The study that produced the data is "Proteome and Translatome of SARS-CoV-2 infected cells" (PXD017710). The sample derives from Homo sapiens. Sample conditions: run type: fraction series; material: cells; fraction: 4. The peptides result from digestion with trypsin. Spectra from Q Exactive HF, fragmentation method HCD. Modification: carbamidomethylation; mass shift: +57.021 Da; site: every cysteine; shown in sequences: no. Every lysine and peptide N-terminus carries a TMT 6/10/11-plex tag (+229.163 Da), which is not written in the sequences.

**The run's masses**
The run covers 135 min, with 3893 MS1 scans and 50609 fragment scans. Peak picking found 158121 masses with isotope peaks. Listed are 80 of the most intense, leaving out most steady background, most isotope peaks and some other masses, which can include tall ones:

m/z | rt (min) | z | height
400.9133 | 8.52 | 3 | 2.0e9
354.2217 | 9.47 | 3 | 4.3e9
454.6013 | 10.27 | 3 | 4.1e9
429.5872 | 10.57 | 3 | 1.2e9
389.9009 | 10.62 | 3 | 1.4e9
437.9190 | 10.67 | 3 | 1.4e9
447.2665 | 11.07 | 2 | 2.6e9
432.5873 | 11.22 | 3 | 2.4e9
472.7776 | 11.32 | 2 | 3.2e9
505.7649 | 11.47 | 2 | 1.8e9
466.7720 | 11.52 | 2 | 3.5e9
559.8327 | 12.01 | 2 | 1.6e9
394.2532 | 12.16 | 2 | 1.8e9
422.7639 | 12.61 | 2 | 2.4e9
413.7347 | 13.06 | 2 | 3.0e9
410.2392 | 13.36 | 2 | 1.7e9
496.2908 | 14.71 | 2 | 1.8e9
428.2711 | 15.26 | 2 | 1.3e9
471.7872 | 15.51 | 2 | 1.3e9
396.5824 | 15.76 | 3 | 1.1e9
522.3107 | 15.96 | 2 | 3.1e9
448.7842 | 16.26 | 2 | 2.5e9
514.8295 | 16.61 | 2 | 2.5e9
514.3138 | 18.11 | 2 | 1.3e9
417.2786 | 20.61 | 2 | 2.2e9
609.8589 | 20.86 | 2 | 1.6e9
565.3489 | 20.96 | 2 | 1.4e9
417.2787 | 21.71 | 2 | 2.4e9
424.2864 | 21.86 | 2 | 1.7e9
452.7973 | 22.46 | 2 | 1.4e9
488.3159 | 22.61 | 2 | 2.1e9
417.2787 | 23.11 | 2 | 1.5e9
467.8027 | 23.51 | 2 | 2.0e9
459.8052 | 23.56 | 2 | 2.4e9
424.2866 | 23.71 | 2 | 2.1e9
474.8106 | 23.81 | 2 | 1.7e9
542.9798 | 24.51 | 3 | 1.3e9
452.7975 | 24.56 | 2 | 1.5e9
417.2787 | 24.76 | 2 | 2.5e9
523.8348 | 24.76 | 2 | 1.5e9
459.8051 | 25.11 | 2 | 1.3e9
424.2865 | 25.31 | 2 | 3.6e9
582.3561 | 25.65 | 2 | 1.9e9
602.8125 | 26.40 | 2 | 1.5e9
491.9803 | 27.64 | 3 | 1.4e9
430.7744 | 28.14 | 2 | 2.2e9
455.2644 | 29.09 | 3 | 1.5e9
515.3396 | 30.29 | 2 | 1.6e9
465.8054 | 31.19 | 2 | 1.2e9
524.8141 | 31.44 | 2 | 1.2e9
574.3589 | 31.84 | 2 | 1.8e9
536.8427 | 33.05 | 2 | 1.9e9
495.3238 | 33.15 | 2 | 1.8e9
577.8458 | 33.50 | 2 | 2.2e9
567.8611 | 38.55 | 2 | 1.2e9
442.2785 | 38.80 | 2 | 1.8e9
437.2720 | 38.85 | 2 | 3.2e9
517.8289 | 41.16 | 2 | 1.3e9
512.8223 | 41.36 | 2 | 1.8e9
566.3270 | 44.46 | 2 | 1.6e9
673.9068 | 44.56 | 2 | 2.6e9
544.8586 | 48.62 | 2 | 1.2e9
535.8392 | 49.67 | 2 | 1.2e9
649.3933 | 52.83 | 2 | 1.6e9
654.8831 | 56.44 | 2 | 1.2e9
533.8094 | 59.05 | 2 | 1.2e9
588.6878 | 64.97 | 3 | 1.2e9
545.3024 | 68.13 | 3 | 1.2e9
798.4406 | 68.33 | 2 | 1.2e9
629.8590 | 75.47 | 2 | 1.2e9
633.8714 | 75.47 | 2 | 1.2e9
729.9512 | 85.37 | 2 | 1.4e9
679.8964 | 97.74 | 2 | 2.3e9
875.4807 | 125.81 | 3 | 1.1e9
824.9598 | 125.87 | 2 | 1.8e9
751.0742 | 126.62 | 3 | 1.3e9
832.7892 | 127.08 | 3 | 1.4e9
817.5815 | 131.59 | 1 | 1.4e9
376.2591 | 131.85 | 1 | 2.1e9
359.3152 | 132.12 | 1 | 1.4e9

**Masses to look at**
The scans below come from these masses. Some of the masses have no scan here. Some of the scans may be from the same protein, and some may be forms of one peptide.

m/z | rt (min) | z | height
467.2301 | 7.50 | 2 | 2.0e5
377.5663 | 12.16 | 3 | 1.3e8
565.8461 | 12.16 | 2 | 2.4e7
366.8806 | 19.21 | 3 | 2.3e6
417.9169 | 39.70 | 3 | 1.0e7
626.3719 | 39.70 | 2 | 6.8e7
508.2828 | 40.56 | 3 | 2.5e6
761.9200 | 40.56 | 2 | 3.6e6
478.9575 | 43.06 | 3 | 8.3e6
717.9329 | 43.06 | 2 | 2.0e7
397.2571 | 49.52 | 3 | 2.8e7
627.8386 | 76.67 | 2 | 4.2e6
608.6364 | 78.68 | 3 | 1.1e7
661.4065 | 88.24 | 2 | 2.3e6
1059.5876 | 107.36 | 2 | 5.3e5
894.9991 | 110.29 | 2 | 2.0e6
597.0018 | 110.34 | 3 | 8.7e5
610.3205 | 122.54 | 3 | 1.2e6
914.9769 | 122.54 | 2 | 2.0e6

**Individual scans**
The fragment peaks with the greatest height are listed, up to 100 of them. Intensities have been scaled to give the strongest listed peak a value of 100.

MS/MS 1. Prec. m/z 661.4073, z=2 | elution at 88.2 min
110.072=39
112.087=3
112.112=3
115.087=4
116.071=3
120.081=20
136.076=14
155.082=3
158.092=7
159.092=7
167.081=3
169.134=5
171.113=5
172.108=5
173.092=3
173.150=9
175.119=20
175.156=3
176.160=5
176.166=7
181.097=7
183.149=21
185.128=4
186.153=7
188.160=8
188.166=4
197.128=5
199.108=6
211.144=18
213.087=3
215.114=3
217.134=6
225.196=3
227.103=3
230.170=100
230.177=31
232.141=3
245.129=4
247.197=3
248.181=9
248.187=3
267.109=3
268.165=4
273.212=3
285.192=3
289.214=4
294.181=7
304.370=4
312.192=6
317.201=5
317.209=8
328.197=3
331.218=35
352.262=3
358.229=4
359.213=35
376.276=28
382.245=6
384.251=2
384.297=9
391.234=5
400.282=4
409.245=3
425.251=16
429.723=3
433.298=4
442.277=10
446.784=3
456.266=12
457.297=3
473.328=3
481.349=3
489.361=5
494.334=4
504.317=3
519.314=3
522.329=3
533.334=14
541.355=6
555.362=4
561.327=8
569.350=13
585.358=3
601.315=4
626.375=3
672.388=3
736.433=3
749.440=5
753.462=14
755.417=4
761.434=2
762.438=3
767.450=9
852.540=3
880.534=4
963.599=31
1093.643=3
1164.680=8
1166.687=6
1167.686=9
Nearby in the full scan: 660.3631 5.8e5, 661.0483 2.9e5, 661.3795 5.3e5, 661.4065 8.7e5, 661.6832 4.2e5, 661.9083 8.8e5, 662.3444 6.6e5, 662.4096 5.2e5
Ion assignments:
175.119 → y1
232.141 → y2
442.277 → y4
555.362 → y5
753.462 → y7
963.599 → y9
359.213 → b1
456.266 → b2
569.350 → b3
767.450 → b5
880.534 → b6
158.092 → y1-NH3
215.114 → y2-NH3
328.197 → y3-NH3
425.251 → y4-NH3
736.433 → y7-NH3
749.440 → b5-H2O
331.218 → a1
541.355 → a3
852.540 → a6
268.165 → internal-PLG
294.181 → internal-LPT-H2O
312.192 → internal-LPT
409.245 → internal-PLPT
522.329 → internal-PLPTL
112.087 → Imm-R-NH3
230.170 → cleaved tag
Best candidate: EPLPTLPLGR
Estimated probability: 0.99
Source protein: Serine protease HTRA2, mitochondrial (HTRA2, O43464)

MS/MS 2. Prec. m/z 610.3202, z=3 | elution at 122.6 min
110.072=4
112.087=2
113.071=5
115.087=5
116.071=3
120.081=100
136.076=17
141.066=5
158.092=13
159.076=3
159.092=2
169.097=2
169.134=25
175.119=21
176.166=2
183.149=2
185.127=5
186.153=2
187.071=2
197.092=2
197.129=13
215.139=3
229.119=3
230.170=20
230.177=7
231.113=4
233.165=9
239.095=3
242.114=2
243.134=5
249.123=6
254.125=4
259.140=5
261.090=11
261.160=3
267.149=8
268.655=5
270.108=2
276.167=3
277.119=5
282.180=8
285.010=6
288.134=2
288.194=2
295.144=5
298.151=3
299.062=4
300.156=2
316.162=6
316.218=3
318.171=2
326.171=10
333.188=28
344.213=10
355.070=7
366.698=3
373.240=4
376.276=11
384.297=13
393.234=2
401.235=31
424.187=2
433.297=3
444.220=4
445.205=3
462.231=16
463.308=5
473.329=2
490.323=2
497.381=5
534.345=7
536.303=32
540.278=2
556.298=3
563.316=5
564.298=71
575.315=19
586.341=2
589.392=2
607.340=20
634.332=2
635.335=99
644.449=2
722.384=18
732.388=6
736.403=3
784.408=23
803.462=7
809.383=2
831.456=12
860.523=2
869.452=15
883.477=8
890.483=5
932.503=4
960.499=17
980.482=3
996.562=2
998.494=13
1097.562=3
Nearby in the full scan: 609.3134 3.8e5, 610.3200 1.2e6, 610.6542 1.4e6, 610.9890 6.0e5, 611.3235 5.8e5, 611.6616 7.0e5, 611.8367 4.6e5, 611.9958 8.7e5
Ion assignments:
175.119 → y1
276.167 → y2
333.188 → y3
462.231 → y4
575.315 → y5
722.384 → y6
869.452 → y7
998.494 → y8
1097.562 → y9
344.213 → b1
401.235 → b2
564.298 → b3
635.335 → b4
732.388 → b5
831.456 → b6
960.499 → b7
158.092 → y1-NH3
259.140 → y2-NH3
316.162 → y3-NH3
444.220 → y4-H2O
445.205 → y4-NH3
980.482 → y8-H2O
540.278 → y9-H2O²⁺
316.218 → a1
373.240 → a2
536.303 → a3
607.340 → a4
803.462 → a6
932.503 → a7
141.066 → internal-GT-H2O
159.076 → internal-GT
169.097 → internal-AP
169.134 → internal-PV-CO
187.071 → internal-EG
197.129 → internal-PV
215.139 → internal-LE-CO
229.119 → internal-VE
233.165 → internal-FL-CO
243.134 → internal-LE
249.123 → internal-EF-CO
261.160 → internal-FL
267.149 → internal-FF-CO
277.119 → internal-EF
295.144 → internal-FF
300.156 → internal-LEG
326.171 → internal-PVE
424.187 → internal-EFF
112.087 → Imm-R-NH3
120.081 → Imm-F
136.076 → Imm-Y
230.170 → cleaved tag
Best candidate: NGYAPVEFFLEGTR
Estimated probability: 0.99
Source protein: Dihydroxyacetone phosphate acyltransferase (GNPAT, O15228)

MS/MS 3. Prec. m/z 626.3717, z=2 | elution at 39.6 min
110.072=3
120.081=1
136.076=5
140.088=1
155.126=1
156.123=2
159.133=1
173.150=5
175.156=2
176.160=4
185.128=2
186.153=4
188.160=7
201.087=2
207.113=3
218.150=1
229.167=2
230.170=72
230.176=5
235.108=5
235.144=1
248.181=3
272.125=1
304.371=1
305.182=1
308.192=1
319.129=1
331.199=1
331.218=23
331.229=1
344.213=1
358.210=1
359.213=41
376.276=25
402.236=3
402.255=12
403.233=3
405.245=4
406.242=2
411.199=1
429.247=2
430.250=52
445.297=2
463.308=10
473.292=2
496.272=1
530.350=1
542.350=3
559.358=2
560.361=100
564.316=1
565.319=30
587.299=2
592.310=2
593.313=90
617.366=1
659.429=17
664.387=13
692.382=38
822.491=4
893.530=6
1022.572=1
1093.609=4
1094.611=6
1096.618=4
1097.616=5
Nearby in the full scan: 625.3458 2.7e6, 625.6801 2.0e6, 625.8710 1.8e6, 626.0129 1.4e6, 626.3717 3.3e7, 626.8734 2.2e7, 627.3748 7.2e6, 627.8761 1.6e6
Ion assignments:
376.276 → y1
463.308 → y2
560.361 → y3
659.429 → y4
822.491 → y5
893.530 → y6
359.213 → b1
430.250 → b2
593.313 → b3
692.382 → b4
445.297 → y2-H2O
542.350 → y3-H2O
403.233 → y5-NH3²⁺
331.218 → a1
402.255 → a2
565.319 → a3
664.387 → a4
617.366 → precursor-H2O²⁺
207.113 → internal-AY-CO
235.108 → internal-AY
136.076 → Imm-Y
230.170 → cleaved tag
Best candidate: EAYVPSK
Estimated probability: 0.99
Source protein: Coronin-1B (CORO1B, Q9BR76)

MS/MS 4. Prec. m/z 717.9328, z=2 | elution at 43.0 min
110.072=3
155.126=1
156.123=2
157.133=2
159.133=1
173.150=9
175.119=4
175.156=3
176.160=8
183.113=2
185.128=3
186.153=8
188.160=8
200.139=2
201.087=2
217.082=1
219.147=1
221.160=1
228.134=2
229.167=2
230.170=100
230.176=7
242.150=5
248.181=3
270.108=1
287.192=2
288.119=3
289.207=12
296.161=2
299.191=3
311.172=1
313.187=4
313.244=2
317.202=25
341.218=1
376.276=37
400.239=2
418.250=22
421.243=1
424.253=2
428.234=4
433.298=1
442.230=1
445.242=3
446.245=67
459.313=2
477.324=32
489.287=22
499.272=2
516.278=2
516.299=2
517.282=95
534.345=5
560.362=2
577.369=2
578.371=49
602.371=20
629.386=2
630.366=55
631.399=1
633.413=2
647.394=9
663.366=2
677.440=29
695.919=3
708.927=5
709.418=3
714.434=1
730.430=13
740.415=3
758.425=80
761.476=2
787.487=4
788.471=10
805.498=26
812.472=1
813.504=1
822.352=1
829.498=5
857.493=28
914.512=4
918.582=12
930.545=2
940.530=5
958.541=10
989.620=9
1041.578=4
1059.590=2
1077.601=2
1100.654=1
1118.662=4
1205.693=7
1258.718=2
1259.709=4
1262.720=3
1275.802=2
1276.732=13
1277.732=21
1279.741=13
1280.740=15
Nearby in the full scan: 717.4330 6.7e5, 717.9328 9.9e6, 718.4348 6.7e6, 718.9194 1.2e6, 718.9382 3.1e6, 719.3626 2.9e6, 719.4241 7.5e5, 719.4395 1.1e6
Ion assignments:
376.276 → y1
477.324 → y2
578.371 → y3
677.440 → y4
805.498 → y5
918.582 → y6
989.620 → y7
1118.662 → y8
317.202 → b1
446.245 → b2
517.282 → b3
630.366 → b4
758.425 → b5
857.493 → b6
958.541 → b7
1059.590 → b8
459.313 → y2-H2O
560.362 → y3-H2O
787.487 → y5-H2O
788.471 → y5-NH3
1100.654 → y8-H2O
428.234 → b2-H2O
499.272 → b3-H2O
740.415 → b5-H2O
940.530 → b7-H2O
1041.578 → b8-H2O
289.207 → a1
418.250 → a2
489.287 → a3
602.371 → a4
730.430 → a5
829.498 → a6
930.545 → a7
708.927 → precursor-H2O²⁺
709.418 → precursor-NH3²⁺
157.133 → internal-AI-CO
185.128 → internal-AI
200.139 → internal-QV-CO
201.087 → internal-EA
228.134 → internal-QV
242.150 → internal-IQ
313.187 → internal-AIQ
341.218 → internal-IQV
442.230 → internal-EAIQ
230.170 → cleaved tag
Best candidate: SEAIQVTTK
Estimated probability: 0.99
Source protein: Dihydroxyacetone phosphate acyltransferase (GNPAT, O15228)

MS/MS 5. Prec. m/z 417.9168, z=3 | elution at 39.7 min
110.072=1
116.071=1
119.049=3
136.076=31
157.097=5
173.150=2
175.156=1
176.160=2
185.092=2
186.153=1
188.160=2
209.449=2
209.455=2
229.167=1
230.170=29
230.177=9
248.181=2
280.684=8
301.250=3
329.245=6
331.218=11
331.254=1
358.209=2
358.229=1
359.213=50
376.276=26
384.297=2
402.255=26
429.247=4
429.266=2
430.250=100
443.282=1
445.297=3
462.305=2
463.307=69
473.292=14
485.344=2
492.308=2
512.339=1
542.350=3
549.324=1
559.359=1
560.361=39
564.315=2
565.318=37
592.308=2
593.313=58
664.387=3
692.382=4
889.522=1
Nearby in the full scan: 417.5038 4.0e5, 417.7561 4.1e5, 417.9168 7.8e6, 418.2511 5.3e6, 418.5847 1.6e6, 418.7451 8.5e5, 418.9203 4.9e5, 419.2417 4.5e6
Same neutral mass as scan 3, in a different charge state and at about the same time. Recurring here: that scan's b1, b2, b3, b4, y1, y2 and y3.
Ion assignments:
376.276 → y1
463.307 → y2
560.361 → y3
280.684 → y3²⁺
359.213 → b1
430.250 → b2
593.313 → b3
692.382 → b4
445.297 → y2-H2O
542.350 → y3-H2O
331.218 → a1
402.255 → a2
565.318 → a3
664.387 → a4
157.097 → internal-PS-CO
185.092 → internal-PS
136.076 → Imm-Y
230.170 → cleaved tag
Best candidate: EAYVPSK
Estimated probability: 0.99
Source protein: Coronin-1B (CORO1B, Q9BR76)

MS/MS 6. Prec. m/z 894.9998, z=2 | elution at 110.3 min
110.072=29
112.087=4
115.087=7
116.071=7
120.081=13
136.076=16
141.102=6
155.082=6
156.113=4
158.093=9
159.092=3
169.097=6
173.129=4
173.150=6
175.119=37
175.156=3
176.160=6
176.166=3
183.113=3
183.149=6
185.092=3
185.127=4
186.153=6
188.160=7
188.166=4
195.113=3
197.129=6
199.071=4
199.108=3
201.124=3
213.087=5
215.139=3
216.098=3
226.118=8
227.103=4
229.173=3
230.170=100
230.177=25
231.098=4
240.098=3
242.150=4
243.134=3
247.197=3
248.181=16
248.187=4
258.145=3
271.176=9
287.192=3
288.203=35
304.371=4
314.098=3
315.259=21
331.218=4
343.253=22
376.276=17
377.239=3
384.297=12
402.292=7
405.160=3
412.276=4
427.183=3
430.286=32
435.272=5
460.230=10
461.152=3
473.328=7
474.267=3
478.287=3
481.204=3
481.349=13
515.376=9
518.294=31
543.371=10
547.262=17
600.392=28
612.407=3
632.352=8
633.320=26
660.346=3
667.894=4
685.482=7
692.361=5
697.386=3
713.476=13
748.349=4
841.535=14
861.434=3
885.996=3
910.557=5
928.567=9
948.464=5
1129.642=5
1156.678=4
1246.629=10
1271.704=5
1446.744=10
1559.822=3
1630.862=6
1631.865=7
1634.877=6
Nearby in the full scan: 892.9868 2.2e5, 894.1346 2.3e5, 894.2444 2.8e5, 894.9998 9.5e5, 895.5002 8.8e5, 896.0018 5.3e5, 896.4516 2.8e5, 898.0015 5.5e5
Ion assignments:
175.119 → y1
288.203 → y2
518.294 → y4
633.320 → y5
748.349 → y6
861.434 → y7
948.464 → y8
1246.629 → y11
1446.744 → y13
343.253 → b1
430.286 → b2
543.371 → b3
600.392 → b4
713.476 → b5
841.535 → b6
928.567 → b7
1156.678 → b9
1271.704 → b10
158.093 → y1-NH3
271.176 → y2-NH3
412.276 → b2-H2O
910.557 → b7-H2O
315.259 → a1
402.292 → a2
515.376 → a3
685.482 → a5
885.996 → precursor-H2O²⁺
173.129 → internal-SI-CO
183.113 → internal-SI-H2O
201.124 → internal-SI
213.087 → internal-TE-H2O
215.139 → internal-EL-CO
216.098 → internal-QS
231.098 → internal-TE
242.150 → internal-LQ
243.134 → internal-EL
258.145 → internal-SIG
461.152 → internal-DDTE
112.087 → Imm-R-NH3
230.170 → cleaved tag
Best candidate: LSIGLQSLDDTELR
Estimated probability: 0.99
Source protein: Radical S-adenosyl methionine domain-containing protein 1, mitochondrial (RSAD1, Q9HA92)

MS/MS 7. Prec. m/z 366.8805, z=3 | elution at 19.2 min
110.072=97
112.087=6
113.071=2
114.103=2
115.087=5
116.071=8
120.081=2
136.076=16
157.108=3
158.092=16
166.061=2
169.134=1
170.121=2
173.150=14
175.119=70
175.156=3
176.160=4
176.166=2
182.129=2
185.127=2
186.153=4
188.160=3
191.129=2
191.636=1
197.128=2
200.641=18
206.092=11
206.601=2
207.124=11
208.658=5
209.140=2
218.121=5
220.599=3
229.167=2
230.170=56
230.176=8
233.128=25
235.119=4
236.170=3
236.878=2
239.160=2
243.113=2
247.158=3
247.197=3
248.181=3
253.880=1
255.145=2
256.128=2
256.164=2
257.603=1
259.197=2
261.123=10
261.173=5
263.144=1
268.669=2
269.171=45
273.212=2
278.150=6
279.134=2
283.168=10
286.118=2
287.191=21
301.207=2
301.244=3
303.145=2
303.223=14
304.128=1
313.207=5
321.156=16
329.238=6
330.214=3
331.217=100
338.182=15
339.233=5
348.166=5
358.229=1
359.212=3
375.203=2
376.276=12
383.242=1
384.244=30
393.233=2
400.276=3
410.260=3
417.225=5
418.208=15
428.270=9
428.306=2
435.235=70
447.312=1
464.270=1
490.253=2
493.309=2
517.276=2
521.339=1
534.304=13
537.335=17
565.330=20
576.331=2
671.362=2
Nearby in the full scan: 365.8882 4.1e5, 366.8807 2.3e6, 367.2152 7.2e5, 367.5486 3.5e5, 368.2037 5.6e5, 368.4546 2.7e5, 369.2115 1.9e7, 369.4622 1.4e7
Ion assignments:
175.119 → y1
338.182 → y2
435.235 → y3
218.121 → y3²⁺
534.304 → y4
671.362 → y5
331.217 → b1
428.270 → b2
565.330 → b3
283.168 → b3²⁺
157.108 → y1-H2O
158.092 → y1-NH3
321.156 → y2-NH3
417.225 → y3-H2O
418.208 → y3-NH3
517.276 → y4-NH3
410.260 → b2-H2O
303.223 → a1
400.276 → a2
537.335 → a3
169.134 → internal-VP-CO
197.128 → internal-VP
207.124 → internal-PH-CO
233.128 → internal-PY-CO
235.119 → internal-PH
261.123 → internal-PY
110.072 → Imm-H
112.087 → Imm-R-NH3
136.076 → Imm-Y
230.170 → cleaved tag
Best candidate: TPHVPYR
Estimated probability: 0.99
Source protein: Kinesin-like protein KIF11 (KIF11, P52732)

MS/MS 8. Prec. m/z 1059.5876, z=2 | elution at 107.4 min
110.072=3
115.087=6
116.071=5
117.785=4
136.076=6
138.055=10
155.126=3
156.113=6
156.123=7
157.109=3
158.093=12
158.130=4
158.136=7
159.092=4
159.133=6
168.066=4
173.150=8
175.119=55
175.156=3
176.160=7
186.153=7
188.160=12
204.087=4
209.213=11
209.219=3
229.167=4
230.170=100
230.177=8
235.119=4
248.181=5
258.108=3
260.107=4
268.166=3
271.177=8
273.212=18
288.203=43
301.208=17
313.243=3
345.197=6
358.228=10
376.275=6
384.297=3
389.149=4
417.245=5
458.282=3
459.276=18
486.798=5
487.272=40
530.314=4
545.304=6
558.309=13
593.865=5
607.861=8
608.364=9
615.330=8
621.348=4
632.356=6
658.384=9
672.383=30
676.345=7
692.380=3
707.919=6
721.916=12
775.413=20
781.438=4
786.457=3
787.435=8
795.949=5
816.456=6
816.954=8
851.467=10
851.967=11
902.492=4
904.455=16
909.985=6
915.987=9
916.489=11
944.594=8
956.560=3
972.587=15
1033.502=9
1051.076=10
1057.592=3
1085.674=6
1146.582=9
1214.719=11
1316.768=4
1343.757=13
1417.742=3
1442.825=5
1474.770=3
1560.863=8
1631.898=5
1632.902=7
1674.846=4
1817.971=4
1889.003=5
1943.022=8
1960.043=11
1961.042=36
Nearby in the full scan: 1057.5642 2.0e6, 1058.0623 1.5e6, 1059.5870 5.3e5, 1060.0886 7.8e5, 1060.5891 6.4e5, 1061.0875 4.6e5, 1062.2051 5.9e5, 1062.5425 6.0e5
Ion assignments:
175.119 → y1
288.203 → y2
417.245 → y3
545.304 → y4
676.345 → y5
775.413 → y6
904.455 → y7
1033.502 → y8
1146.582 → y9
1560.863 → y11
1631.898 → y12
816.456 → y12²⁺
1817.971 → y14
301.208 → b1
358.228 → b2
487.272 → b3
558.309 → b4
615.330 → b5
972.587 → b6
1085.674 → b7
1214.719 → b8
607.861 → b8²⁺
1343.757 → b9
672.383 → b9²⁺
1442.825 → b10
721.916 → b10²⁺
787.435 → b11²⁺
851.467 → b12²⁺
915.987 → b13²⁺
157.109 → y1-H2O
158.093 → y1-NH3
271.177 → y2-NH3
273.212 → a1
459.276 → a3
530.314 → a4
944.594 → a6
1051.076 → precursor-NH3²⁺
258.108 → internal-QE
260.107 → internal-MQ
389.149 → internal-MQE
230.170 → cleaved tag
608.364 → b8²⁺ isotope
816.954 → y12²⁺ isotope
851.967 → b12²⁺ isotope
916.489 → b13²⁺ isotope
1632.902 → y12 isotope
Best candidate: AGEAGKLEEVMQELR
Estimated probability: 0.99
Source protein: Coronin-1B (CORO1B, Q9BR76)

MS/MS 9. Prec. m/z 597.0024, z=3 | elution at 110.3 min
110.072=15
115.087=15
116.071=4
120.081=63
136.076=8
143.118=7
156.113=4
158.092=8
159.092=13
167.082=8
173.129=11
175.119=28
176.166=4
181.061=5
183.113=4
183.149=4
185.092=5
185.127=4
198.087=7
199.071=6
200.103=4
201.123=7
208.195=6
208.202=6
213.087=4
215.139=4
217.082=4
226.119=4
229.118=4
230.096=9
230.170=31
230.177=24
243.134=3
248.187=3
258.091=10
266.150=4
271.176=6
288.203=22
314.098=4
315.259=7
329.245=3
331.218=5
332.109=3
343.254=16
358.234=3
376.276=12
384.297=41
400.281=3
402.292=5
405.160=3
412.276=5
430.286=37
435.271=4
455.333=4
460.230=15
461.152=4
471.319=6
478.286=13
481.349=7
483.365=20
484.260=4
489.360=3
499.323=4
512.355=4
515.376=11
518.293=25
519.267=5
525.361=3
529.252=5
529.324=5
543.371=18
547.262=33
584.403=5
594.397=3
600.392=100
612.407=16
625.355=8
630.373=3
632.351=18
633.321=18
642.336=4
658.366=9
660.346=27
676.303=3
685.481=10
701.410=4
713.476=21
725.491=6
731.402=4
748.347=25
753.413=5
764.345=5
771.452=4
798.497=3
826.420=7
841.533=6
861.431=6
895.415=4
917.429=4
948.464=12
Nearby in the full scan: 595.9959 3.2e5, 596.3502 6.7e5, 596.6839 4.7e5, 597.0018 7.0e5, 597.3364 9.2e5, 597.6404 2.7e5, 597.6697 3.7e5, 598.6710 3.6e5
Same neutral mass as scan 6, in a different charge state and at about the same time. Shared peaks include scan 6's b6, y1, y2, y4, y5, y6, y7 and y8.
Ion assignments:
175.119 → y1
288.203 → y2
518.293 → y4
633.321 → y5
748.347 → y6
861.431 → y7
948.464 → y8
343.254 → b1
430.286 → b2
543.371 → b3
600.392 → b4
713.476 → b5
841.533 → b6
158.092 → y1-NH3
271.176 → y2-NH3
412.276 → b2-H2O
525.361 → b3-H2O
315.259 → a1
402.292 → a2
515.376 → a3
685.481 → a5
314.098 → internal-DDT-H2O
332.109 → internal-DDT
461.152 → internal-DDTE
230.170 → cleaved tag
Best candidate: LSIGLQSLDDTELR
Estimated probability: 0.99
Source protein: Radical S-adenosyl methionine domain-containing protein 1, mitochondrial (RSAD1, Q9HA92)

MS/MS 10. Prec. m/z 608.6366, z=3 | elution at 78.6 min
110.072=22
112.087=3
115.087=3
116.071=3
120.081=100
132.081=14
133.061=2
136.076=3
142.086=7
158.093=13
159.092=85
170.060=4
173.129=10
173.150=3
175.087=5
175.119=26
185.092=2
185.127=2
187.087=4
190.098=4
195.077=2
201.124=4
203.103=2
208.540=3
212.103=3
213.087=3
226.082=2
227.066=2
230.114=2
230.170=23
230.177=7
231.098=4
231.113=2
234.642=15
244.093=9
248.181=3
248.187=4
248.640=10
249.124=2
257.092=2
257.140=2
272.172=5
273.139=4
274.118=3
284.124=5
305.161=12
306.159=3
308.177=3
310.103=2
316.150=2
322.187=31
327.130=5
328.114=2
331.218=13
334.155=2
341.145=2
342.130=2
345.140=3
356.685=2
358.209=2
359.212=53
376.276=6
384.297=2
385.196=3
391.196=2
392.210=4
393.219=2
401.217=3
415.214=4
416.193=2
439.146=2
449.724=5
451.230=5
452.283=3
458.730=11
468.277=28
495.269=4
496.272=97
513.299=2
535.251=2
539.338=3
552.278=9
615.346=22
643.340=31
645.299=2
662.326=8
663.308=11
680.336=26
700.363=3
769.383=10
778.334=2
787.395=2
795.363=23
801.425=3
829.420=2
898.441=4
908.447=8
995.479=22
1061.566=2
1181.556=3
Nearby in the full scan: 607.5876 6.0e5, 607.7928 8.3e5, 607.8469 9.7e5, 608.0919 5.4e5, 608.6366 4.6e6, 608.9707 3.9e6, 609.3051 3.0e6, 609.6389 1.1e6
Ion assignments:
175.119 → y1
322.187 → y2
451.230 → y3
552.278 → y4
680.336 → y5
795.363 → y6
908.447 → y7
995.479 → y8
1181.556 → y9
359.212 → b1
496.272 → b2
248.640 → b2²⁺
643.340 → b3
829.420 → b4
415.214 → b4²⁺
458.730 → b5²⁺
158.093 → y1-NH3
305.161 → y2-NH3
535.251 → y4-NH3
662.326 → y5-H2O
663.308 → y5-NH3
778.334 → y6-NH3
898.441 → b5-H2O
449.724 → b5-H2O²⁺
331.218 → a1
468.277 → a2
615.346 → a3
801.425 → a4
173.129 → internal-SI-CO
201.124 → internal-SI
203.103 → internal-TE-CO
212.103 → internal-QT-H2O
213.087 → internal-TE-H2O
230.114 → internal-QT
231.098 → internal-TE
244.093 → internal-DQ
274.118 → internal-WS
306.159 → internal-FW-CO
316.150 → internal-SID
327.130 → internal-DQT-H2O
334.155 → internal-FW
345.140 → internal-DQT
110.072 → Imm-H
112.087 → Imm-R-NH3
120.081 → Imm-F
159.092 → Imm-W
230.170 → cleaved tag
Best candidate: EHFWSIDQTEFR
Estimated probability: 0.99
Source protein: Myoferlin (MYOF, Q9NZM1)

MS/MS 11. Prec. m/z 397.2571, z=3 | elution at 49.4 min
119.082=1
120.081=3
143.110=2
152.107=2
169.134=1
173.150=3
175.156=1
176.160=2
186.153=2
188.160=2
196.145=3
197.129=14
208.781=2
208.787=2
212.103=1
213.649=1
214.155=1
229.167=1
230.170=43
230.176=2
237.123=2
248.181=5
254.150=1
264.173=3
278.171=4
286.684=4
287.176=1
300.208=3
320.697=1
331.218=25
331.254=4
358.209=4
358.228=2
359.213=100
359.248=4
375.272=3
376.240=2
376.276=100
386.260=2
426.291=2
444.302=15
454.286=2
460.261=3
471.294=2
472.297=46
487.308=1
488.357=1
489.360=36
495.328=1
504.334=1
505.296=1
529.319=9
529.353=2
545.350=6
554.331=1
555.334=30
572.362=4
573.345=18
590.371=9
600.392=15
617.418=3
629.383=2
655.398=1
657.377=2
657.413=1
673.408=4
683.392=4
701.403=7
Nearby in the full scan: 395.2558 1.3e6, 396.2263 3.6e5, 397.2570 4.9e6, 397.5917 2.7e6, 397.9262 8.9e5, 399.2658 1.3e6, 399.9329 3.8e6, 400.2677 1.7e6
Ion assignments:
376.276 → y1
489.360 → y2
331.218 → b1
572.362 → b4
701.403 → b5
359.248 → y1-NH3
600.392 → y3-H2O
683.392 → b5-H2O
673.408 → a5
230.170 → cleaved tag
Best candidate: TGIAEIK
Estimated probability: 0.55
Competing matches: TIGAEIK (prob. 0.20); something else (prob. 0.25)
The peaks leave doubt about the order of one residue pair.
Source protein: Protein NPAT (NPAT, Q14207), if the peptide is right

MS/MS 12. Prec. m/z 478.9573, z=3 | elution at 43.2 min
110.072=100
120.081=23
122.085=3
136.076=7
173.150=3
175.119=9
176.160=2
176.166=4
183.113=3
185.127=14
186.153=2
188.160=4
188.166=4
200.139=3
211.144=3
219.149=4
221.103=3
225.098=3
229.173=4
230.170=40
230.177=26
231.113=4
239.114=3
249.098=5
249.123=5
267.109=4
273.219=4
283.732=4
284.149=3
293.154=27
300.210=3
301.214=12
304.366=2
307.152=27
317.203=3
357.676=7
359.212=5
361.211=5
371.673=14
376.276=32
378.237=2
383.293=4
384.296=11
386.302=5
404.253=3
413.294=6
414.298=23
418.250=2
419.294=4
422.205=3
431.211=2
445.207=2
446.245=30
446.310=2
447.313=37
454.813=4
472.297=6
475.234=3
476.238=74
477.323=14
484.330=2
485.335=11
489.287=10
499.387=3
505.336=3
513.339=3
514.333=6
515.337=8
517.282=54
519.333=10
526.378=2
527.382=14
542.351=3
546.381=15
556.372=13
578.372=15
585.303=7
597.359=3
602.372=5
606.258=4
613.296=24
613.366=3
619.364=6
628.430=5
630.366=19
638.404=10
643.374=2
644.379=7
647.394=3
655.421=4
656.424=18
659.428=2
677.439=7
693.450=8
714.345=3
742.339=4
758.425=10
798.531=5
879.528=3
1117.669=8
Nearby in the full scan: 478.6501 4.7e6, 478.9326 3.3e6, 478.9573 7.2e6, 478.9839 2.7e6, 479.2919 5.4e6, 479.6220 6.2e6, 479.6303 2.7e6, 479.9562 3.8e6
Same neutral mass as scan 4, at another charge and at about the same time. The peaks in common include scan 4's b2, b3, b4, b5, y1, y2, y3 and y4.
Ion assignments:
376.276 → y1
477.323 → y2
578.372 → y3
677.439 → y4
317.203 → b1
446.245 → b2
517.282 → b3
630.366 → b4
758.425 → b5
659.428 → y4-H2O
418.250 → a2
489.287 → a3
602.372 → a4
230.170 → cleaved tag
Best candidate: SEAIQVTTK
Estimated probability: 0.99
Source protein: Dihydroxyacetone phosphate acyltransferase (GNPAT, O15228)

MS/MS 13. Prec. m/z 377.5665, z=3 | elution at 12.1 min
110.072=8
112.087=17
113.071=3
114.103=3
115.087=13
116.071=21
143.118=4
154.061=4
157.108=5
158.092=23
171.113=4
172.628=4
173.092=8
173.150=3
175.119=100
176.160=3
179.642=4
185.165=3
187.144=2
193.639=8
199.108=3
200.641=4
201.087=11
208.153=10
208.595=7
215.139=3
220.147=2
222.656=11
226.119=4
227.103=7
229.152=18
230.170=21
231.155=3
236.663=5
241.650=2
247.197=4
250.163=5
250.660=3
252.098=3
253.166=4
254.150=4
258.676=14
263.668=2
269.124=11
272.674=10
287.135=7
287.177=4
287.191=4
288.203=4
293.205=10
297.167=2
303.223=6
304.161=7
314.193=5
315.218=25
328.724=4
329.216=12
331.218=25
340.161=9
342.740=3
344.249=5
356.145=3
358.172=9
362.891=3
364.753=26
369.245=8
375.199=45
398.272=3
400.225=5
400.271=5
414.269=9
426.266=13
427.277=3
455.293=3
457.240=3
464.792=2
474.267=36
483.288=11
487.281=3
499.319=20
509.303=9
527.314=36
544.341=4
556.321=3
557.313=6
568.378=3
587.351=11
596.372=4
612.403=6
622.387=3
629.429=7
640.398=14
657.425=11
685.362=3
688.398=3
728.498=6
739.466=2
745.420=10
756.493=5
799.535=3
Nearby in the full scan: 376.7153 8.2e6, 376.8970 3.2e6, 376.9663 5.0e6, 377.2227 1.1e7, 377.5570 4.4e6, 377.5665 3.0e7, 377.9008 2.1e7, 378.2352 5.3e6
Ion assignments:
175.119 → y1
304.161 → y2
375.199 → y3
474.267 → y4
587.351 → y5
688.398 → y6
745.420 → y7
193.639 → b1²⁺
544.341 → b3
272.674 → b3²⁺
657.425 → b4
329.216 → b4²⁺
756.493 → b5
414.269 → b6²⁺
157.108 → y1-H2O
158.092 → y1-NH3
287.135 → y2-NH3
358.172 → y3-NH3
457.240 → y4-NH3
426.266 → b2-NH3
527.314 → b3-NH3
263.668 → b3-H2O²⁺
640.398 → b4-NH3
739.466 → b5-NH3
629.429 → a4
728.498 → a5
143.118 → internal-VA-CO
171.113 → internal-VA
173.092 → internal-AE-CO
187.144 → internal-TL-CO
201.087 → internal-AE
215.139 → internal-TL
112.087 → Imm-R-NH3
230.170 → cleaved tag
Best candidate: RGTLVAER
Estimated probability: 0.99
Source protein: Coronin-1B (CORO1B, Q9BR76)

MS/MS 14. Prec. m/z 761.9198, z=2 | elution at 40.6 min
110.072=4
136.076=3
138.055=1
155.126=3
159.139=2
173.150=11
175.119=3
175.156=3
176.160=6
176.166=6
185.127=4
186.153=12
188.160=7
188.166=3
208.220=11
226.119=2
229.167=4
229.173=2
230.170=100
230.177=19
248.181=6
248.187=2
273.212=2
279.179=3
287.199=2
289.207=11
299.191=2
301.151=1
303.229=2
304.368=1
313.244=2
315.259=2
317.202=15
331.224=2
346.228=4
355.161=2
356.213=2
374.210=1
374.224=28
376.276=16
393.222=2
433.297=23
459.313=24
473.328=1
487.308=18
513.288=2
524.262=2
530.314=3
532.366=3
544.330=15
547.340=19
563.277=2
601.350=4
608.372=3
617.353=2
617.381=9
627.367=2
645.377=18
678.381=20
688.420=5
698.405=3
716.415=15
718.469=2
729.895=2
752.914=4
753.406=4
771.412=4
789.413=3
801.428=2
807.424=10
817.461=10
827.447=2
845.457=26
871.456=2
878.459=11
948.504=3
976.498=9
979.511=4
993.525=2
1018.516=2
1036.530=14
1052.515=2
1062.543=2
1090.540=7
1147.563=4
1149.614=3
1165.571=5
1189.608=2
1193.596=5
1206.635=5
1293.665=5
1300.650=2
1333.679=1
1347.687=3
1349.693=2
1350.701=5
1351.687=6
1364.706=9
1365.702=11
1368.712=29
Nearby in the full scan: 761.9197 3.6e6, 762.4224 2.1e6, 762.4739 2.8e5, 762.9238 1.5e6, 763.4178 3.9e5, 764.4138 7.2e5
Ion assignments:
376.276 → y1
433.297 → y2
547.340 → y3
678.381 → y4
807.424 → y5
878.459 → y6
979.511 → y7
1036.530 → y8
1149.614 → y9
1206.635 → y10
317.202 → b1
374.224 → b2
487.308 → b3
544.330 → b4
645.377 → b5
716.415 → b6
845.457 → b7
976.498 → b8
1090.540 → b9
1147.563 → b10
530.314 → y3-NH3
789.413 → y5-H2O
1018.516 → y8-H2O
1189.608 → y10-NH3
356.213 → b2-H2O
627.367 → b5-H2O
698.405 → b6-H2O
827.447 → b7-H2O
289.207 → a1
346.228 → a2
459.313 → a3
617.381 → a5
688.420 → a6
817.461 → a7
948.504 → a8
1062.543 → a9
752.914 → precursor-H2O²⁺
753.406 → precursor-NH3²⁺
230.170 → cleaved tag
Best candidate: SGLGTAEMNGK
Estimated probability: 0.99
Source protein: Influenza virus NS1A-binding protein (IVNS1ABP, Q9Y6Y0)

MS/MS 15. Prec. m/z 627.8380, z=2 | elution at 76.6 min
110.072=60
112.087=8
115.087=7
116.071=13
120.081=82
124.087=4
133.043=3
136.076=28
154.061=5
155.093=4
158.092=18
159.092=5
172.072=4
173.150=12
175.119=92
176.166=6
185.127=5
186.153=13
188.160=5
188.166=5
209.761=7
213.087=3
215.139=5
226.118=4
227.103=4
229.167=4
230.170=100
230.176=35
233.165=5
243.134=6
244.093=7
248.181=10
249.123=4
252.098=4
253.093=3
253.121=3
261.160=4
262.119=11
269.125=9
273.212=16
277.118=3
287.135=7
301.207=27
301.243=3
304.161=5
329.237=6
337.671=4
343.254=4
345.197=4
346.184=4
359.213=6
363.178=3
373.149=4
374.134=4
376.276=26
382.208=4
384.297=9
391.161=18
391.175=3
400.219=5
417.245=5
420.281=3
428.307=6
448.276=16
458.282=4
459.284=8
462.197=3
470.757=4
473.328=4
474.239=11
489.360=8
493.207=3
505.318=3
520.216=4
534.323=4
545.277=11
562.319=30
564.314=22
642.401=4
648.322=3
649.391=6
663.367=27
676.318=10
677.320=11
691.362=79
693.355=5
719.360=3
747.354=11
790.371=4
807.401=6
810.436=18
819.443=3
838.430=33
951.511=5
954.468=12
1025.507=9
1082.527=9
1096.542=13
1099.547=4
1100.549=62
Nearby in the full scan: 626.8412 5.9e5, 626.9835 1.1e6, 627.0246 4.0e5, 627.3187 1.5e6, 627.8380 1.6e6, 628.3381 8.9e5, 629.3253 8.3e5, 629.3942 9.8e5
Ion assignments:
175.119 → y1
304.161 → y2
417.245 → y3
564.314 → y4
693.355 → y5
807.401 → y6
954.468 → y7
301.207 → b1
448.276 → b2
562.319 → b3
691.362 → b4
838.430 → b5
951.511 → b6
158.092 → y1-NH3
287.135 → y2-NH3
400.219 → y3-NH3
790.371 → y6-NH3
273.212 → a1
420.281 → a2
534.323 → a3
663.367 → a4
810.436 → a5
373.149 → internal-FNE-H2O
391.161 → internal-FNE
112.087 → Imm-R-NH3
120.081 → Imm-F
230.170 → cleaved tag
Best candidate: AFNEFLER
Estimated probability: 0.99
Source protein: Tumor necrosis factor alpha-induced protein 2 (TNFAIP2, Q03169)

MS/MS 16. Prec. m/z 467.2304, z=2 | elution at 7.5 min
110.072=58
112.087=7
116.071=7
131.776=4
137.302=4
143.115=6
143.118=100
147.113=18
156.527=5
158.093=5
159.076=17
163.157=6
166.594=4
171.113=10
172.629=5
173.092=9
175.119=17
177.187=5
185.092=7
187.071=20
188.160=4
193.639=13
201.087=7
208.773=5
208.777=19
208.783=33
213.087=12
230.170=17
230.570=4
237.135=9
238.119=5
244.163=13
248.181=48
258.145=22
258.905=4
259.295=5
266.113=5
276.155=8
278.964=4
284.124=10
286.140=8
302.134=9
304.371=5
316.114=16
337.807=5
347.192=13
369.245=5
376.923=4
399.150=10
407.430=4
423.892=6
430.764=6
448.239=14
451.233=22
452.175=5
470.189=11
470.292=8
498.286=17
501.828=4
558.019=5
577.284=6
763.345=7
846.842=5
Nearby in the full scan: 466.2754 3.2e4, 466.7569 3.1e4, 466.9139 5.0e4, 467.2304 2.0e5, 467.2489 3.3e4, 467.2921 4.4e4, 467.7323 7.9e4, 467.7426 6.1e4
Ion assignments: none
Best candidate: unidentified

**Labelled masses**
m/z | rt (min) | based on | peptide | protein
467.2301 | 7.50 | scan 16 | not assigned | -
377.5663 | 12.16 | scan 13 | RGTLVAER | CORO1B
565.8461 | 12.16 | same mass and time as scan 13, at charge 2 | RGTLVAER | CORO1B
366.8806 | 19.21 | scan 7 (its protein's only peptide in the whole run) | TPHVPYR | KIF11 (rests on one peptide)
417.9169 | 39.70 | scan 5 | EAYVPSK | CORO1B
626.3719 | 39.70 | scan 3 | EAYVPSK | CORO1B
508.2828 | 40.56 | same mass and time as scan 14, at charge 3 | SGLGTAEMNGK | IVNS1ABP
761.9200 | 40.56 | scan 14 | SGLGTAEMNGK | IVNS1ABP
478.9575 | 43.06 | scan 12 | SEAIQVTTK | GNPAT
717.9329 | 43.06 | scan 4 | SEAIQVTTK | GNPAT
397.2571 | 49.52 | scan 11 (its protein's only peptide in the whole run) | TGIAEIK (uncertain) | NPAT, if the peptide is right (rests on one peptide)
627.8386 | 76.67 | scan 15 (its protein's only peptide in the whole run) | AFNEFLER | TNFAIP2 (rests on one peptide)
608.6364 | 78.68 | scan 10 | EHFWSIDQTEFR | MYOF
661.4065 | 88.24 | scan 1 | EPLPTLPLGR | HTRA2
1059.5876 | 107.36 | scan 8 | AGEAGKLEEVMQELR | CORO1B
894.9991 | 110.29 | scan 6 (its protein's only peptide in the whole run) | LSIGLQSLDDTELR | RSAD1 (rests on one peptide)
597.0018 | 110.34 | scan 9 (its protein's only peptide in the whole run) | LSIGLQSLDDTELR | RSAD1 (rests on one peptide)
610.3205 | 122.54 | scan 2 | NGYAPVEFFLEGTR | GNPAT
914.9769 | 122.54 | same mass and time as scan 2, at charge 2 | NGYAPVEFFLEGTR | GNPAT

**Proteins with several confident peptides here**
- Scans 2, 4 and 12: 2 peptides of Dihydroxyacetone phosphate acyltransferase (GNPAT, O15228). These scans cover residues 233-246 and 546-554 of its 680 residues.
- Scans 3, 5, 8 and 13: 3 peptides of Coronin-1B (CORO1B, Q9BR76). These scans cover residues 207-214, 394-400 and 447-461 of its 489 residues.